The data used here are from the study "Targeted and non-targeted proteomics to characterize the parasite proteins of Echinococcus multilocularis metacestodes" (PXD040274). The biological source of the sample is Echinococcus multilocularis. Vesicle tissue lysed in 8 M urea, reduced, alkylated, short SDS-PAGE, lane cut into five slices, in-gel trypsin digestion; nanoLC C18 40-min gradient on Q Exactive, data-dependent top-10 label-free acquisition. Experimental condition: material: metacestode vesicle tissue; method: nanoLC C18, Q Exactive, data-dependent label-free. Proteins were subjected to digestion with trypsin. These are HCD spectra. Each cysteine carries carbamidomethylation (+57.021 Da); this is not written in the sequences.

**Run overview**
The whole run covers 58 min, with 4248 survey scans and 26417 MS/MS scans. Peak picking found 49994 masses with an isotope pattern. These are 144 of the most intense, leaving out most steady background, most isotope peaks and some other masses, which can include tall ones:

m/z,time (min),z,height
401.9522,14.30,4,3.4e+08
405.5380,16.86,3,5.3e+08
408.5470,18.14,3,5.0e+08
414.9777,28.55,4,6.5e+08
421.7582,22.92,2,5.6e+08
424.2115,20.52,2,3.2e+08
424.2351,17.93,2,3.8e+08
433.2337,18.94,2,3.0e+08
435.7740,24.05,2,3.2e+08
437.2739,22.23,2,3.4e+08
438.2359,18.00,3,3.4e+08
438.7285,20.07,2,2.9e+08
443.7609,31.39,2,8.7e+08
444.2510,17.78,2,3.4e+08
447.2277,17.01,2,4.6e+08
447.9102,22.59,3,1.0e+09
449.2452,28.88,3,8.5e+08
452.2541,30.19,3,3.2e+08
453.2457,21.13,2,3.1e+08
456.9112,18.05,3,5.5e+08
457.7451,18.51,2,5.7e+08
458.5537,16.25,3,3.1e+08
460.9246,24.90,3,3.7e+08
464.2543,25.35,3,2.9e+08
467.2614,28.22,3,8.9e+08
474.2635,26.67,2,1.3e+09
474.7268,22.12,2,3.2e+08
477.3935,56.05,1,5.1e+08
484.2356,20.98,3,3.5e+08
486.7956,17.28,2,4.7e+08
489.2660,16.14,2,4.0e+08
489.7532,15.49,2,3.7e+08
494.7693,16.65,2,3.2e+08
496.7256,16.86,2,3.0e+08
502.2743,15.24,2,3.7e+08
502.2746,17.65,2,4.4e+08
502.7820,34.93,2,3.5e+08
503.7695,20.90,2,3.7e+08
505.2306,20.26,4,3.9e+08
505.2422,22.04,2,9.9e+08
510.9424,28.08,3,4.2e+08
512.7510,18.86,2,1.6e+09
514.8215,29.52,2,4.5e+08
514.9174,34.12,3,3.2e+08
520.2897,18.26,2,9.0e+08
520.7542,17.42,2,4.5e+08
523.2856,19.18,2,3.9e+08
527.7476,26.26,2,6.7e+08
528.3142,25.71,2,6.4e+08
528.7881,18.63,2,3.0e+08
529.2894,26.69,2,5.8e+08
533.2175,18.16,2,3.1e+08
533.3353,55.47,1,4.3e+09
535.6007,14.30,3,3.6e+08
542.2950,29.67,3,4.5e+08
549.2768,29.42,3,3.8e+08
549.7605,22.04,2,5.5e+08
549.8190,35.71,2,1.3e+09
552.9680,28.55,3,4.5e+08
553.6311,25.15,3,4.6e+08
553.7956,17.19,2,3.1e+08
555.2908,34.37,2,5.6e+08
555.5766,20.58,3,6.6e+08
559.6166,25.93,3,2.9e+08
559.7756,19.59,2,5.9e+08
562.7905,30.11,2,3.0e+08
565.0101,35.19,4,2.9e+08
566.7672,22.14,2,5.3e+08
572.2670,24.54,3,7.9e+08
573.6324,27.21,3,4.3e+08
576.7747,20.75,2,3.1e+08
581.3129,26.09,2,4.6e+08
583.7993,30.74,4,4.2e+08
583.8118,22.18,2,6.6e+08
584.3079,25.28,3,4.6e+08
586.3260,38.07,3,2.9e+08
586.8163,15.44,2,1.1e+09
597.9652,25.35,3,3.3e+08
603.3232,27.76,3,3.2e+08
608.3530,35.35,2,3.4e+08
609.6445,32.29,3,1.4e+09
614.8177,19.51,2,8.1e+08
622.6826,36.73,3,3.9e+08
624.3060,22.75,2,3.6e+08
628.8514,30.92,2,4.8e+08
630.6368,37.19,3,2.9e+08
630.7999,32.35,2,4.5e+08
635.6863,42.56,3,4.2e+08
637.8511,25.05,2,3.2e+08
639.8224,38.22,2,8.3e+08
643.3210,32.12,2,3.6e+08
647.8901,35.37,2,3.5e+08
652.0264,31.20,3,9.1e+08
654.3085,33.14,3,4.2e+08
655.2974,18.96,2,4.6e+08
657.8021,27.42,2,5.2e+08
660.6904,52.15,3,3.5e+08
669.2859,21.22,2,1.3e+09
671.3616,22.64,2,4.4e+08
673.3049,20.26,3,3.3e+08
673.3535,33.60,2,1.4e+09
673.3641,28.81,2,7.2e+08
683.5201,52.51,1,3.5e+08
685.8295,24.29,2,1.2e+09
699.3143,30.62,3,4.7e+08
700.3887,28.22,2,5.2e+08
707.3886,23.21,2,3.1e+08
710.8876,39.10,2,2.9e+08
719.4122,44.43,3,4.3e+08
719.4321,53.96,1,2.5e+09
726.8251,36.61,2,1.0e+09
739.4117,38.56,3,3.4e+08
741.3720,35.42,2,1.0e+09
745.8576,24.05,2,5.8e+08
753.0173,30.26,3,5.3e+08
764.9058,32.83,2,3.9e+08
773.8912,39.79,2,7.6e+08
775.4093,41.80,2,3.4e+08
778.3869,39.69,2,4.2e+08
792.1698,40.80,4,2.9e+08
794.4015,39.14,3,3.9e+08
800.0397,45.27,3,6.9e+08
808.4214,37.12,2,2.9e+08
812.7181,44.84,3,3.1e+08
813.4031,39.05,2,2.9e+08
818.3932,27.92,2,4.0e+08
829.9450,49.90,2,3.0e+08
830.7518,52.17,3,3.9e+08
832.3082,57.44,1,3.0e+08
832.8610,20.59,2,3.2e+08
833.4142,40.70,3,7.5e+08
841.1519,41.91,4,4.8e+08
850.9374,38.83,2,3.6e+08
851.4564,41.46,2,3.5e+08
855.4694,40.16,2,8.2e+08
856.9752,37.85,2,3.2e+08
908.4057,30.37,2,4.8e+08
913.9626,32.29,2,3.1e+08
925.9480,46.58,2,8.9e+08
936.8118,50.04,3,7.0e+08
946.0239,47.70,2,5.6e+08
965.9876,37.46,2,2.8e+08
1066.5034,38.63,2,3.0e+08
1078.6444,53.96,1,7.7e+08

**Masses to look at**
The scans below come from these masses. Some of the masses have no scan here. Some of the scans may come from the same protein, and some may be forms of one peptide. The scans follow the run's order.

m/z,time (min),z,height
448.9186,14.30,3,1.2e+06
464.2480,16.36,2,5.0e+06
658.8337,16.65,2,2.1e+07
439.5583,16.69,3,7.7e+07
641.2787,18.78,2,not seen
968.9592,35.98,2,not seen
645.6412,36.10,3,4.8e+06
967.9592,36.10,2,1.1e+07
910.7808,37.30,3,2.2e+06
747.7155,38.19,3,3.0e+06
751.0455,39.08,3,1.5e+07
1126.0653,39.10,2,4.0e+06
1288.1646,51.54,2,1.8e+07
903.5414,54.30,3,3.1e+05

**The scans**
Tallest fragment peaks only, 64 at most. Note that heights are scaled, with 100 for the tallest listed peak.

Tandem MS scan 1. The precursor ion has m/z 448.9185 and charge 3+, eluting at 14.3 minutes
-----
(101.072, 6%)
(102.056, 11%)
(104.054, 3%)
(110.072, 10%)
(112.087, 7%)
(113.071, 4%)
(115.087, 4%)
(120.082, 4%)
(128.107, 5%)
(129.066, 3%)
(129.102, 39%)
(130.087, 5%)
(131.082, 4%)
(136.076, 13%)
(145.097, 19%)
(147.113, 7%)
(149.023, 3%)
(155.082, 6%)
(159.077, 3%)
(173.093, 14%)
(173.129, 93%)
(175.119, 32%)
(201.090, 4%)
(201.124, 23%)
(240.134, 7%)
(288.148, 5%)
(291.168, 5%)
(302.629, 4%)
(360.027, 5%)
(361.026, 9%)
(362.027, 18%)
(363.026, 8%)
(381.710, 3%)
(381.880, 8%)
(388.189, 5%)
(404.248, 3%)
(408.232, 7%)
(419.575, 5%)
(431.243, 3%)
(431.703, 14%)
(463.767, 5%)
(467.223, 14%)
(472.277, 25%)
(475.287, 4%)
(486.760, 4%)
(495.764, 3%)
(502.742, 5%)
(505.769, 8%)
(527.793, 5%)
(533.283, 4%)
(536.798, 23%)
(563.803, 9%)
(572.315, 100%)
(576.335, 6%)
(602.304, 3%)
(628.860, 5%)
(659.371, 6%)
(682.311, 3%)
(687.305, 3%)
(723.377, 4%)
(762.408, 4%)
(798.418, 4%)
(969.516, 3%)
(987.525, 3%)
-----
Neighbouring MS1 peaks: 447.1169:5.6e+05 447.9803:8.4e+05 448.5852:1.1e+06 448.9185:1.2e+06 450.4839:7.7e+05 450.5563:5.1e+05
Identified fragments: 101.072 [immonium Q] | 102.056 [immonium E] | 112.087 [immonium R-NH3] | 173.129 [a2] | 175.119 [y1] | 201.124 [b2] | 381.880 [y9^3] | 408.232 [y6^2] | 419.575 [y10^3] | 463.767 [y7-NH3^2] | 472.277 [y7^2] | 527.793 [y8-H2O^2] | 536.798 [y8^2] | 563.803 [y9-NH3^2] | 572.315 [y9^2] | 628.860 [y10^2] | 798.418 [y6-NH3]
Rank 1: SLAEKNEQLRR via the M+1 peak
Estimated probability: 0.99

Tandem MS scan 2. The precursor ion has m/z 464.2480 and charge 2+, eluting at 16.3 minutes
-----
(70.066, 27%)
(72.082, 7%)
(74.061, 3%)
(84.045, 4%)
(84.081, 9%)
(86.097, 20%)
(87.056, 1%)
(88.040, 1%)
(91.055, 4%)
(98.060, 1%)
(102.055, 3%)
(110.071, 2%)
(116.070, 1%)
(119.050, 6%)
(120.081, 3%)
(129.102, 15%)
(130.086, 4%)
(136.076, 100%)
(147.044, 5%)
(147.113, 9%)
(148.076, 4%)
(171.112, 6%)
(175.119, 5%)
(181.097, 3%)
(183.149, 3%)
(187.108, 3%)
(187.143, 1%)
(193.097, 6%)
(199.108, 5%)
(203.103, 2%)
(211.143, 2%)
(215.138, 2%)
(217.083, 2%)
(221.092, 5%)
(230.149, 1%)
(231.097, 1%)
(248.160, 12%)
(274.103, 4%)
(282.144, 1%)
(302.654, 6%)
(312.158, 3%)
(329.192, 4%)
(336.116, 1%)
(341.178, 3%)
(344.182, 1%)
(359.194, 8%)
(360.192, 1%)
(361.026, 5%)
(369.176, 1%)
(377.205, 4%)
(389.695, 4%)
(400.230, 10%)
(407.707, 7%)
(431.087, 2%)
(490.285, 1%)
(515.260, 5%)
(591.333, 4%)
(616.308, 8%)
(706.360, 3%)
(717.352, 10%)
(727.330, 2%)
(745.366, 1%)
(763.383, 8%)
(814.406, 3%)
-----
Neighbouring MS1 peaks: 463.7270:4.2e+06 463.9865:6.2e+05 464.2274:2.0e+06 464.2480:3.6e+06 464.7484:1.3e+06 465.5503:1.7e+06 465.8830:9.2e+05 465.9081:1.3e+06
Identified fragments: 70.066 [immonium P] | 74.061 [immonium T] | 86.097 [immonium L/I] | 88.040 [immonium D] | 175.119 [y1] | 183.149 [a2] | 211.143 [b2] | 329.192 [y3] | 400.230 [y4] | 407.707 [y8^2] | 515.260 [y5] | 616.308 [y6] | 717.352 [y7] | 814.406 [y8]
Rank 1: IPTTDAPGR
Estimated probability: 0.99
Apparently also in the isolation window: YGDTIETK, 2+, precursor 463.73. Ions: 147.113 [y1] | 221.092 [b2] | 248.160 [y2] | 336.116 [b3] | 377.205 [y3] | 490.285 [y4] | 591.333 [y5] | 706.360 [y6] | 763.383 [y7]

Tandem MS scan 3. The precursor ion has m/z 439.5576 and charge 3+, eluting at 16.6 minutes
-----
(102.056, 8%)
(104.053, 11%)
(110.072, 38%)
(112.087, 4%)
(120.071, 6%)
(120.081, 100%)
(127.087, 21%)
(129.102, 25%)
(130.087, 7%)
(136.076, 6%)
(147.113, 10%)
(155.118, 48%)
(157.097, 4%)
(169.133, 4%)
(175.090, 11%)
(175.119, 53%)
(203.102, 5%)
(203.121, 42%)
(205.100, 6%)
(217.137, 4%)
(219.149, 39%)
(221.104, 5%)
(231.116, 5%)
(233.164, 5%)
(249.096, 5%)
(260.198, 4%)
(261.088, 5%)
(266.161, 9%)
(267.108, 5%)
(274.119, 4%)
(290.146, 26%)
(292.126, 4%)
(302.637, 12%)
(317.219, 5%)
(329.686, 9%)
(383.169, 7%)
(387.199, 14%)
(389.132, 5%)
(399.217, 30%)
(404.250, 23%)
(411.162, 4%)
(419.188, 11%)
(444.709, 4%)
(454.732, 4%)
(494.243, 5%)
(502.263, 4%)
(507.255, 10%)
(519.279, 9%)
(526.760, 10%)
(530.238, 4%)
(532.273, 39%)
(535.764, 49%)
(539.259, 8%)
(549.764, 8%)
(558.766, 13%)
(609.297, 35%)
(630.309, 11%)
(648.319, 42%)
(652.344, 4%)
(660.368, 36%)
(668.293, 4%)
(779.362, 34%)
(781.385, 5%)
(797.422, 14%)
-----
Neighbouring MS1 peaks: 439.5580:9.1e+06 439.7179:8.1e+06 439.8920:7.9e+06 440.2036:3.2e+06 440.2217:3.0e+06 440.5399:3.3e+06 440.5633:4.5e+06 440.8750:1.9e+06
Identified fragments: 102.056 [immonium E] | 110.072 [immonium H] | 112.087 [immonium R-NH3] | 120.081 [immonium F] | 175.119 [y1] | 219.149 [a2] | 249.096 [internal EH-H2O] | 266.161 [internal HK] | 267.108 [internal EH] | 274.119 [internal FGS-H2O] | 290.146 [y2] | 292.126 [internal FGS] | 399.217 [y6^2] | 411.162 [internal GSEH] | 419.188 [y3] | 454.732 [y7-H2O^2] | 507.255 [y8^2] | 526.760 [y9-H2O^2] | 532.273 [y4] | 535.764 [y9^2] | 609.297 [y10^2] | 660.368 [y5] | 797.422 [y6]
Rank 1: VFGSEHKLEDR
Estimated probability: 0.99

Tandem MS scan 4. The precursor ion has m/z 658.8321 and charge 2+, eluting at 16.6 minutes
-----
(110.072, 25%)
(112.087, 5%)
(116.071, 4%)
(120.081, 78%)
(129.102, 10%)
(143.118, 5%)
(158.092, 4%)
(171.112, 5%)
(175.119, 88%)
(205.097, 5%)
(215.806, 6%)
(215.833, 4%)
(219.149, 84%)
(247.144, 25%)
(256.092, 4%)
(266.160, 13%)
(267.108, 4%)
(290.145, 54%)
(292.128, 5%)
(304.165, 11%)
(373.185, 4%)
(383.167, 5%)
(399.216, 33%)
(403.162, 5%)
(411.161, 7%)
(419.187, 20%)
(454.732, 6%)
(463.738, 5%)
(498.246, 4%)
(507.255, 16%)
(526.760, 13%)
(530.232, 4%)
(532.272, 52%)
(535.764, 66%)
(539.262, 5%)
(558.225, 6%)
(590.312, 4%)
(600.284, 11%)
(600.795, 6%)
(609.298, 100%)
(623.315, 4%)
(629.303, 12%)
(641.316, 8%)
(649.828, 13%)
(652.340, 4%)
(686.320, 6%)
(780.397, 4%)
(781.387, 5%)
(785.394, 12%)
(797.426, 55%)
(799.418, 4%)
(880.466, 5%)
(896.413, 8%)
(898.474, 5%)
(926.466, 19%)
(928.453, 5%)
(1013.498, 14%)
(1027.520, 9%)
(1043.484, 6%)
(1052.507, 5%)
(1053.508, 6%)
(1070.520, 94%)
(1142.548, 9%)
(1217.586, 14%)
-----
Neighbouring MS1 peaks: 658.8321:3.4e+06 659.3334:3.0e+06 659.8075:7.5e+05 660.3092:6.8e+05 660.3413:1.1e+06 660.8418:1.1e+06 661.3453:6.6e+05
Same neutral mass as scan 3, at another charge and at about the same time. Recurring here: scan 3's y2, y3, y4, y6, y6^2, y8^2, y9^2 and y10^2.
Identified fragments: 110.072 [immonium H] | 112.087 [immonium R-NH3] | 120.081 [immonium F] | 158.092 [y1-NH3] | 175.119 [y1] | 205.097 [internal FG] | 219.149 [a2] | 247.144 [b2] | 266.160 [internal HK] | 267.108 [internal EH] | 290.145 [y2] | 292.128 [internal FGS] | 304.165 [b3] | 373.185 [b4-H2O] | 399.216 [y6^2] | 411.161 [internal GSEH] | 419.187 [y3] | 454.732 [y7-H2O^2] | 463.738 [y7^2] | 498.246 [y8-H2O^2] | 507.255 [y8^2] | 526.760 [y9-H2O^2] | 532.272 [y4] | 535.764 [y9^2] | 609.298 [y10^2] | 649.828 [prec-H2O^2] | 780.397 [y6-NH3] | 785.394 [b7] | 797.426 [y6] | 880.466 [b8-H2O] | 898.474 [b8] | 926.466 [y7] | 1013.498 [y8] | 1027.520 [b9] | 1052.507 [y9-H2O] | 1053.508 [y9-H2O 13C] | 1070.520 [y9] | 1142.548 [b10] | 1217.586 [y10]
Rank 1: VFGSEHKLEDR
Estimated probability: 0.99

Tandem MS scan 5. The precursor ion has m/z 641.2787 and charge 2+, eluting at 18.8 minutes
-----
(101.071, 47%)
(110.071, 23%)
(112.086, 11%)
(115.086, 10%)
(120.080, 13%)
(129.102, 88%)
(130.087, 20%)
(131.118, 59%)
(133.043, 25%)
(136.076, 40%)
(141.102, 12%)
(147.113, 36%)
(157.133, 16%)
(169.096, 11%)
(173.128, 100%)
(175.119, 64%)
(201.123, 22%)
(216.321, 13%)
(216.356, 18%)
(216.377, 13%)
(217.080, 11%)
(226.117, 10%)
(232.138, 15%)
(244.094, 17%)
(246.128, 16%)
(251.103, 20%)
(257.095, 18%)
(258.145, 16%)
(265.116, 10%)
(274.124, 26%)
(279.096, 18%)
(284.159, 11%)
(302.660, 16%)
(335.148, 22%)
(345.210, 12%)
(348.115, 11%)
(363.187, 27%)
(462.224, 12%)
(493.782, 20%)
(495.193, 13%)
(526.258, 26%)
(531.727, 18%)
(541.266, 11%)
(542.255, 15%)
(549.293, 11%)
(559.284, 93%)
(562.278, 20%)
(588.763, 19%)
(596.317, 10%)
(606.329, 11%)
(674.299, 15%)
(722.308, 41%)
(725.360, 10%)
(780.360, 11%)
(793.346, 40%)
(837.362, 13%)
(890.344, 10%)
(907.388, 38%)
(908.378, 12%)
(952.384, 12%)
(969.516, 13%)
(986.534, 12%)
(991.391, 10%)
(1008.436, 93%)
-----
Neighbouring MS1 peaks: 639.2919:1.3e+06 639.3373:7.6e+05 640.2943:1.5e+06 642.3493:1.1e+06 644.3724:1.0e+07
Identified fragments: 112.086 [immonium R-NH3] | 133.043 [immonium C(cam)] | 175.119 [y1] | 246.128 [a2] | 274.124 [b2] | 335.148 [y2] | 562.278 [y4] | 722.308 [y5] | 793.346 [y6] | 907.388 [y7] | 1008.436 [y8]
Rank 1: LCTNACNICR
Estimated probability: 0.99

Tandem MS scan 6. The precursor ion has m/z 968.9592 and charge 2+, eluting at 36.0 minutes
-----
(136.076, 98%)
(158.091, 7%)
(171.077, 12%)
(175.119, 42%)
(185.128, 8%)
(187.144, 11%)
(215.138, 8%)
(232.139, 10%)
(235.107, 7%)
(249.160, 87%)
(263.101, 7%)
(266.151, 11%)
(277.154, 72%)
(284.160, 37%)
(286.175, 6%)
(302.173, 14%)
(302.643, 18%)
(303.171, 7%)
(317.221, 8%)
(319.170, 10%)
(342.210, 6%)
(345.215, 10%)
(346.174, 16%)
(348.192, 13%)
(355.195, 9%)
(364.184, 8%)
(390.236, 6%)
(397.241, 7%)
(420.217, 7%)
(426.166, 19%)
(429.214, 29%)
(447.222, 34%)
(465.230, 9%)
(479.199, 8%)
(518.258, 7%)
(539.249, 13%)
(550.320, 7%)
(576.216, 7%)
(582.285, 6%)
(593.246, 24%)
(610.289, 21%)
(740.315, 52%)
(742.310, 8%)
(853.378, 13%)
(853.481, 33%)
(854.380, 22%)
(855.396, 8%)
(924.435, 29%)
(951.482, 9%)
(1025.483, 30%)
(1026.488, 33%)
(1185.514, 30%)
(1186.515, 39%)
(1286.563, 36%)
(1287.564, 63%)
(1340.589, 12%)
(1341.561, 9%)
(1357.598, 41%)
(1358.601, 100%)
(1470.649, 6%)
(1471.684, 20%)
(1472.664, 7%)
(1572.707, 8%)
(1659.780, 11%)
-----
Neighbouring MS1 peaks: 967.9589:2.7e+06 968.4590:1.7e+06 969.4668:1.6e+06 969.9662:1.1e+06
Identified fragments: 136.076 [immonium Y] | 158.091 [y1-NH3] | 175.119 [y1] | 185.128 [internal IA] | 187.144 [internal TI-CO] | 215.138 [internal TI] | 232.139 [y2] | 249.160 [a2] | 277.154 [b2] | 284.160 [internal LST-H2O] | 286.175 [internal TIA] | 302.173 [internal LST] | 319.170 [y3] | 346.174 [b3-H2O] | 364.184 [b3] | 447.222 [b4-H2O] | 465.230 [b4] | 479.199 [y4] | 576.216 [y5-NH3] | 593.246 [y5] | 740.315 [y6] | 924.435 [y8] | 1025.483 [y9] | 1026.488 [y9 13C] | 1185.514 [y10] | 1186.515 [y10 13C] | 1286.563 [y11] | 1287.564 [y11 13C] | 1357.598 [y12] | 1358.601 [y12 13C]
Rank 1: YLSTIATCTAIFNCSGR via the M+2 peak
Estimated probability: 0.99

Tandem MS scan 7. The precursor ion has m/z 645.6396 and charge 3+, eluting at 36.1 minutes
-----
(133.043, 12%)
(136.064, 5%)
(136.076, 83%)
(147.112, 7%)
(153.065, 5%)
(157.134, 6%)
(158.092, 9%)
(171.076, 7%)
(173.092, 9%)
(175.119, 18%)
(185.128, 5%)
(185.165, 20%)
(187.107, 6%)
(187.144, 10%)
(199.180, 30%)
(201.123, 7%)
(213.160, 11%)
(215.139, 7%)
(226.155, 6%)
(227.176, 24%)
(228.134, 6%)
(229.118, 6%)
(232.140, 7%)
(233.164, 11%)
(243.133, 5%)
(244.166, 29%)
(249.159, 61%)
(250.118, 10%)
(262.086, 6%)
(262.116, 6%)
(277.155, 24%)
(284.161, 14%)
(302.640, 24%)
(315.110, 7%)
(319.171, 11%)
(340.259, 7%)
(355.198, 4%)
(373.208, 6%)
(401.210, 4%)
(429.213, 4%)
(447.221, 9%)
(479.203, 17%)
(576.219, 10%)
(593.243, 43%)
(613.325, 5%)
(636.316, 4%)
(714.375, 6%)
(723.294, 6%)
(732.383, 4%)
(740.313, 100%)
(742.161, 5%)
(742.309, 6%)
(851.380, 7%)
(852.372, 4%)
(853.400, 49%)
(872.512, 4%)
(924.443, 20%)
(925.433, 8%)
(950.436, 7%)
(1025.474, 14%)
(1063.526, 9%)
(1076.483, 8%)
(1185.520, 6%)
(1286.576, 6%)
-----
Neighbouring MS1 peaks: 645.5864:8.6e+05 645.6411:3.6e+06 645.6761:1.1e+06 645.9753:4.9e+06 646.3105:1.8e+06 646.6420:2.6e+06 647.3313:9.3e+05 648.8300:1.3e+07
Identified fragments: 133.043 [immonium C(cam)] | 136.076 [immonium Y] | 157.134 [internal IA-CO] | 158.092 [y1-NH3] | 173.092 [internal AT] | 175.119 [y1] | 185.128 [internal IA] | 187.144 [internal TI-CO] | 201.123 [internal LS] | 215.139 [internal TI] | 232.140 [y2] | 249.159 [a2] | 262.086 [internal TC] | 262.116 [internal FN] | 277.155 [b2] | 319.171 [y3] | 373.208 [internal STIA] | 447.221 [b4-H2O] | 479.203 [y4] | 576.219 [y5-NH3] | 593.243 [y5] | 723.294 [y6-NH3] | 732.383 [b7-H2O] | 740.313 [y6] | 853.400 [y7] | 924.443 [y8] | 1025.474 [y9] | 1185.520 [y10] | 1286.576 [y11]
Rank 1: YLSTIATCTAIFNCSGR
Estimated probability: 0.99

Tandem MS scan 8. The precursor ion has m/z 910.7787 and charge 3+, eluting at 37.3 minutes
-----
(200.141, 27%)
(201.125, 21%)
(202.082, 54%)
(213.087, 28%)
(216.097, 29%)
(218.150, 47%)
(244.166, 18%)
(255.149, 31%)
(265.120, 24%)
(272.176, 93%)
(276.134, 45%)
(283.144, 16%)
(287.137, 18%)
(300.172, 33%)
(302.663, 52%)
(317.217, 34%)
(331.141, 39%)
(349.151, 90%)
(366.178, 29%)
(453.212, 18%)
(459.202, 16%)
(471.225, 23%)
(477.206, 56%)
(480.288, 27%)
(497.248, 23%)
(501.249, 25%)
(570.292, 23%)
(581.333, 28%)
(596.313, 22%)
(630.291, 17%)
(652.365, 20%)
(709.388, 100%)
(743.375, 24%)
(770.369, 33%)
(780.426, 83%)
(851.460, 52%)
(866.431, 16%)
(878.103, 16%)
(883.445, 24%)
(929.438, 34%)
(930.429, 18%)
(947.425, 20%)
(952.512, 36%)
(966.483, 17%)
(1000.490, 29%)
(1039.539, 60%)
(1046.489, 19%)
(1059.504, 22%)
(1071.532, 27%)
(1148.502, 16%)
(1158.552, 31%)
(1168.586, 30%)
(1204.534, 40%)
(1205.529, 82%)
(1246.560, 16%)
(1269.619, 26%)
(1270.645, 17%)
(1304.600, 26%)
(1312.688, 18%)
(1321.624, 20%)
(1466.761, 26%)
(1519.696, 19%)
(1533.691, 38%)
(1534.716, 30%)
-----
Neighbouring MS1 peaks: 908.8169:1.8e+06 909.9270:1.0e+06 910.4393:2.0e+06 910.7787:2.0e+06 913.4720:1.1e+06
Identified fragments: 200.141 [y2-H2O] | 201.125 [y2-NH3] | 202.082 [b2] | 216.097 [internal NT] | 218.150 [y2] | 265.120 [internal TY] | 276.134 [internal FQ] | 287.137 [internal NTA] | 317.217 [y3] | 331.141 [b3-H2O] | 349.151 [b3] | 459.202 [b4-H2O] | 477.206 [b4] | 480.288 [y4] | 570.292 [internal PSNTAV] | 581.333 [y5] | 652.365 [y6] | 709.388 [y7] | 780.426 [y8] | 851.460 [y9] | 883.445 [y18-NH3^2] | 947.425 [b9] | 952.512 [y10] | 1039.539 [y11] | 1046.489 [b10] | 1168.586 [y12] | 1246.560 [b12] | 1269.619 [y13]
Rank 1: NSFQPSNTAVAELTTESTAAGATYVAK via the M+1 peak
Estimated probability: 0.99

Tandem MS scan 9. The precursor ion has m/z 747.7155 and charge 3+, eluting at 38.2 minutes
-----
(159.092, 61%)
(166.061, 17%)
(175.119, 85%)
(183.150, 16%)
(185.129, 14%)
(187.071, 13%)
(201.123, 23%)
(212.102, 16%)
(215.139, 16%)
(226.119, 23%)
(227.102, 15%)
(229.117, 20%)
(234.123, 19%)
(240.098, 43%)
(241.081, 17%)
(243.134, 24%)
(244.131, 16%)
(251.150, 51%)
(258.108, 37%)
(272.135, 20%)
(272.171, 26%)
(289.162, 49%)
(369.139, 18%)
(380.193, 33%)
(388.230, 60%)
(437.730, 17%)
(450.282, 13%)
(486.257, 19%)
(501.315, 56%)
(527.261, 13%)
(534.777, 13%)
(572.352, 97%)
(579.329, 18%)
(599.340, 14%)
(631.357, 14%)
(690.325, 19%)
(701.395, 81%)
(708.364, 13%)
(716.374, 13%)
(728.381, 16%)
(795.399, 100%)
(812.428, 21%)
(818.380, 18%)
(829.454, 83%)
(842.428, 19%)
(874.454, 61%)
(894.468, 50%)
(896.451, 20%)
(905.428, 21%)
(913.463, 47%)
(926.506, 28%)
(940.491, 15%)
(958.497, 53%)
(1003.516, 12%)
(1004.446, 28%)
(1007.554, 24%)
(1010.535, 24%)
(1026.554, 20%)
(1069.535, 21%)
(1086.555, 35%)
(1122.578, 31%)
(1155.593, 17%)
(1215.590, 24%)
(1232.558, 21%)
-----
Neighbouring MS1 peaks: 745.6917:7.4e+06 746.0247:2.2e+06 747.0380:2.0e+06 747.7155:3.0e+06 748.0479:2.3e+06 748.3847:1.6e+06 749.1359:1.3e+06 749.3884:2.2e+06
Identified fragments: 175.119 [y1] | 185.129 [internal AL] | 215.139 [internal IE-CO] | 226.119 [b2-H2O] | 227.102 [b2-NH3] | 240.098 [internal EQ-H2O] | 243.134 [internal IE] | 244.131 [b2] | 258.108 [internal EQ] | 272.135 [y2-NH3] | 289.162 [y2] | 388.230 [y3] | 486.257 [b4] | 501.315 [y4] | 534.777 [y9-H2O^2] | 572.352 [y5] | 599.340 [b5] | 701.395 [y6] | 728.381 [b6] | 812.428 [y7-NH3] | 829.454 [y7] | 842.428 [b7] | 913.463 [b8] | 940.491 [y8-H2O] | 958.497 [y8] | 1026.554 [b9] | 1069.535 [y9-NH3] | 1086.555 [y9] | 1155.593 [b10] | 1215.590 [y10]
Rank 1: DKIELENALEQEQEALVNR
Estimated probability: 0.99

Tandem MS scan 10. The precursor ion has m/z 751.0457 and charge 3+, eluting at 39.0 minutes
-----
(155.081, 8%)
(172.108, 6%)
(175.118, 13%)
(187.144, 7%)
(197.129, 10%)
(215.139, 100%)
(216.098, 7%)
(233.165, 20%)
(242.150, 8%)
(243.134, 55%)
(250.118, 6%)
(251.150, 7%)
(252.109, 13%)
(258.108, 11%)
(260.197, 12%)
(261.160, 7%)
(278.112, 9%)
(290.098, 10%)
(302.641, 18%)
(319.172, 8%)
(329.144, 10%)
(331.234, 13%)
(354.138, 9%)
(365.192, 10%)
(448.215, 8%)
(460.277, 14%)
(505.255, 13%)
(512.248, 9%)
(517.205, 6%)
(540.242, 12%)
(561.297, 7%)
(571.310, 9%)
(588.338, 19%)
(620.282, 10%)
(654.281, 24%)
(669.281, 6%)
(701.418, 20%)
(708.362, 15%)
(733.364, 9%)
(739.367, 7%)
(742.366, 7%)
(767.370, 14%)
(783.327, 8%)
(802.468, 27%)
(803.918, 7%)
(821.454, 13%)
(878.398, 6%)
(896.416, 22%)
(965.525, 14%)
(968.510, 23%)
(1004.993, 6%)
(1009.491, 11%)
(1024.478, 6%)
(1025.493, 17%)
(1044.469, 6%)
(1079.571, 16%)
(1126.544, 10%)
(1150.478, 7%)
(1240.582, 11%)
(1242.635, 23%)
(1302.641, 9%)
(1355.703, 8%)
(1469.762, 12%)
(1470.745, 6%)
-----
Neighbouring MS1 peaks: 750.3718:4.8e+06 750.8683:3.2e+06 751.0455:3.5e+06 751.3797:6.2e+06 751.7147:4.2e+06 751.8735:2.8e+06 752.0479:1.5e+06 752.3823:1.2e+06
Identified fragments: 215.139 [a2] | 242.150 [internal IQ] | 243.134 [b2] | 250.118 [internal YN-CO] | 251.150 [internal IH] | 252.109 [internal HN] | 258.108 [internal QE] | 260.197 [y2] | 278.112 [internal YN] | 290.098 [internal SSD] | 329.144 [internal QEA] | 331.234 [y3] | 365.192 [internal IHN] | 460.277 [y4] | 505.255 [b9^2] | 571.310 [y5-NH3] | 588.338 [y5] | 701.418 [y6] | 802.468 [y7] | 803.918 [y13^2] | 878.398 [b8-H2O] | 896.416 [b8] | 965.525 [y8] | 1004.993 [y17^2] | 1009.491 [b9] | 1079.571 [y9] | 1242.635 [y10] | 1355.703 [y11] | 1469.762 [y12]
Rank 1: IESSDIHNIYNYTIQEALK
Estimated probability: 0.99

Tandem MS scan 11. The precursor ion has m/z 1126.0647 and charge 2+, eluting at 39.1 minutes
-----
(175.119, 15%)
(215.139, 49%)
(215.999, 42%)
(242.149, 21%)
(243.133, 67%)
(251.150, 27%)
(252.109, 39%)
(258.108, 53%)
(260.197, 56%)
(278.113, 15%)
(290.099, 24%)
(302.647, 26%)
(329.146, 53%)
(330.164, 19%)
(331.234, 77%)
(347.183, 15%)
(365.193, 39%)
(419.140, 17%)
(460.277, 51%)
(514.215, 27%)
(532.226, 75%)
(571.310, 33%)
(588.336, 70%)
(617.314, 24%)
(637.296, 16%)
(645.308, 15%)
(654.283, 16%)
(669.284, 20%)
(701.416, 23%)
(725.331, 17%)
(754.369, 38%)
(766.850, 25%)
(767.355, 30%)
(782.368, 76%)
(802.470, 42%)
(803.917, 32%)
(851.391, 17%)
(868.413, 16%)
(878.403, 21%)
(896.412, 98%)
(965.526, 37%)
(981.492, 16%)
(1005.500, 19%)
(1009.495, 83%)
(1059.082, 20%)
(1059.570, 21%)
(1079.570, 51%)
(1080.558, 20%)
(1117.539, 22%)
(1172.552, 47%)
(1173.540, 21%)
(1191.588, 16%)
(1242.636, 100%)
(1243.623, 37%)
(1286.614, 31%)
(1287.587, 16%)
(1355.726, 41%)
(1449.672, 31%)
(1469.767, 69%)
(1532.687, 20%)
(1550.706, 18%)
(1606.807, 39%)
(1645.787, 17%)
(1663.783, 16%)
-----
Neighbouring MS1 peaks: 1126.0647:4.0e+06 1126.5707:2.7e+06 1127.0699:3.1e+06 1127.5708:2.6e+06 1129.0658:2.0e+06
Same neutral mass as scan 10, in a different charge state and at about the same time. The peaks in common include that scan's y6, y7, y8, y9, y10, y11, y12 and y13^2.
Identified fragments: 215.139 [a2] | 242.149 [internal IQ] | 243.133 [b2] | 251.150 [internal IH] | 252.109 [internal HN] | 258.108 [internal QE] | 260.197 [y2] | 278.113 [internal YN] | 290.099 [internal SSD] | 329.146 [internal QEA] | 330.164 [b3] | 331.234 [y3] | 365.193 [internal IHN] | 419.140 [internal ESSD] | 460.277 [y4] | 514.215 [b5-H2O] | 532.226 [b5] | 571.310 [y5-NH3] | 588.336 [y5] | 617.314 [a6] | 645.308 [b6] | 701.416 [y6] | 725.331 [b12^2] | 754.369 [a7] | 766.850 [b13-H2O^2] | 767.355 [b13-NH3^2] | 782.368 [b7] | 802.470 [y7] | 803.917 [y13^2] | 868.413 [a8] | 878.403 [b8-H2O] | 896.412 [b8] | 965.526 [y8] | 1009.495 [b9] | 1079.570 [y9] | 1117.539 [prec-NH3^2] | 1172.552 [b10] | 1242.636 [y10] | 1286.614 [b11] | 1355.726 [y11] | 1449.672 [b12] | 1469.767 [y12] | 1532.687 [b13-H2O] | 1550.706 [b13] | 1606.807 [y13] | 1645.787 [b14-H2O] | 1663.783 [b14]
Rank 1: IESSDIHNIYNYTIQEALK
Estimated probability: 0.99

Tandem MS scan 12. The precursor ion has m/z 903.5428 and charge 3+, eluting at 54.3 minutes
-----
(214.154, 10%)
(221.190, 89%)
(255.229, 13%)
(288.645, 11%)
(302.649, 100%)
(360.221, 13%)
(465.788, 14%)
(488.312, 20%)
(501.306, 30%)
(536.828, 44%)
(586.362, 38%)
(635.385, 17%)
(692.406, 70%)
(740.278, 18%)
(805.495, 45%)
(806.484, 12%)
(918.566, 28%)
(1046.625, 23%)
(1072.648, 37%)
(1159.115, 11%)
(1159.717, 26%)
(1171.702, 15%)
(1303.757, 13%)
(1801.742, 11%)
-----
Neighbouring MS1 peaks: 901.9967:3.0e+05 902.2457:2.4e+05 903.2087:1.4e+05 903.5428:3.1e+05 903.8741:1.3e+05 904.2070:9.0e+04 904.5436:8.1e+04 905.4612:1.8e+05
Identified fragments: 465.788 [b8^2] | 488.312 [y4] | 501.306 [b9^2] | 536.828 [b10^2] | 586.362 [b11^2] | 635.385 [y5] | 692.406 [y6] | 805.495 [y7] | 918.566 [y8] | 1046.625 [y9] | 1072.648 [b10] | 1159.717 [y10] | 1171.702 [b11]
Rank 1: VTRSFLILAAVMFVLQIIGFSLLR via the M+1 peak
Estimated probability: 0.90

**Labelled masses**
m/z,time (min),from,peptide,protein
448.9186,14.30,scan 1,SLAEKNEQLRR via the M+1 peak,Coiled coil domain containing protein 6 (A0A068XYT3)
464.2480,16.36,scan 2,IPTTDAPGR,Coiled coil domain containing protein 6 (A0A068XYT3)
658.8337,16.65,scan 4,VFGSEHKLEDR,Oxalate:formate antiporter (A0A068Y3N5)
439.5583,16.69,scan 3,VFGSEHKLEDR,Oxalate:formate antiporter (A0A068Y3N5)
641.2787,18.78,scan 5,LCTNACNICR,Oxalate:formate antiporter (A0A068Y3N5)
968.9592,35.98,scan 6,YLSTIATCTAIFNCSGR via the M+2 peak,Oxalate:formate antiporter (A0A068Y3N5)
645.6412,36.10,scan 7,YLSTIATCTAIFNCSGR,Oxalate:formate antiporter (A0A068Y3N5)
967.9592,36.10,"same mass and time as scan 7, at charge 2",YLSTIATCTAIFNCSGR,Oxalate:formate antiporter (A0A068Y3N5)
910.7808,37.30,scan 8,NSFQPSNTAVAELTTESTAAGATYVAK via the M+1 peak,Coiled coil domain containing protein 6 (A0A068XYT3)
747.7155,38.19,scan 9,DKIELENALEQEQEALVNR,Coiled coil domain containing protein 6 (A0A068XYT3)
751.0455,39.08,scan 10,IESSDIHNIYNYTIQEALK,Oxalate:formate antiporter (A0A068Y3N5)
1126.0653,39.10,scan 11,IESSDIHNIYNYTIQEALK,Oxalate:formate antiporter (A0A068Y3N5)
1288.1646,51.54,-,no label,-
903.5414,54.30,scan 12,VTRSFLILAAVMFVLQIIGFSLLR via the M+1 peak,Oxalate:formate antiporter (A0A068Y3N5)

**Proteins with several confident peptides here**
- Scans 1, 2, 8 and 9: 4 peptides of Coiled coil domain containing protein 6 (EmuJ_000461200, A0A068XYT3). These scans cover residues 15-25, 127-145, 221-229 and 298-324 of its 537 residues.
- Scans 3, 4, 5, 6, 7, 10, 11 and 12: 5 peptides of Oxalate:formate antiporter (A0A068Y3N5). These scans cover residues 173-196, 237-255, 282-309 and 448-457 of its 485 residues.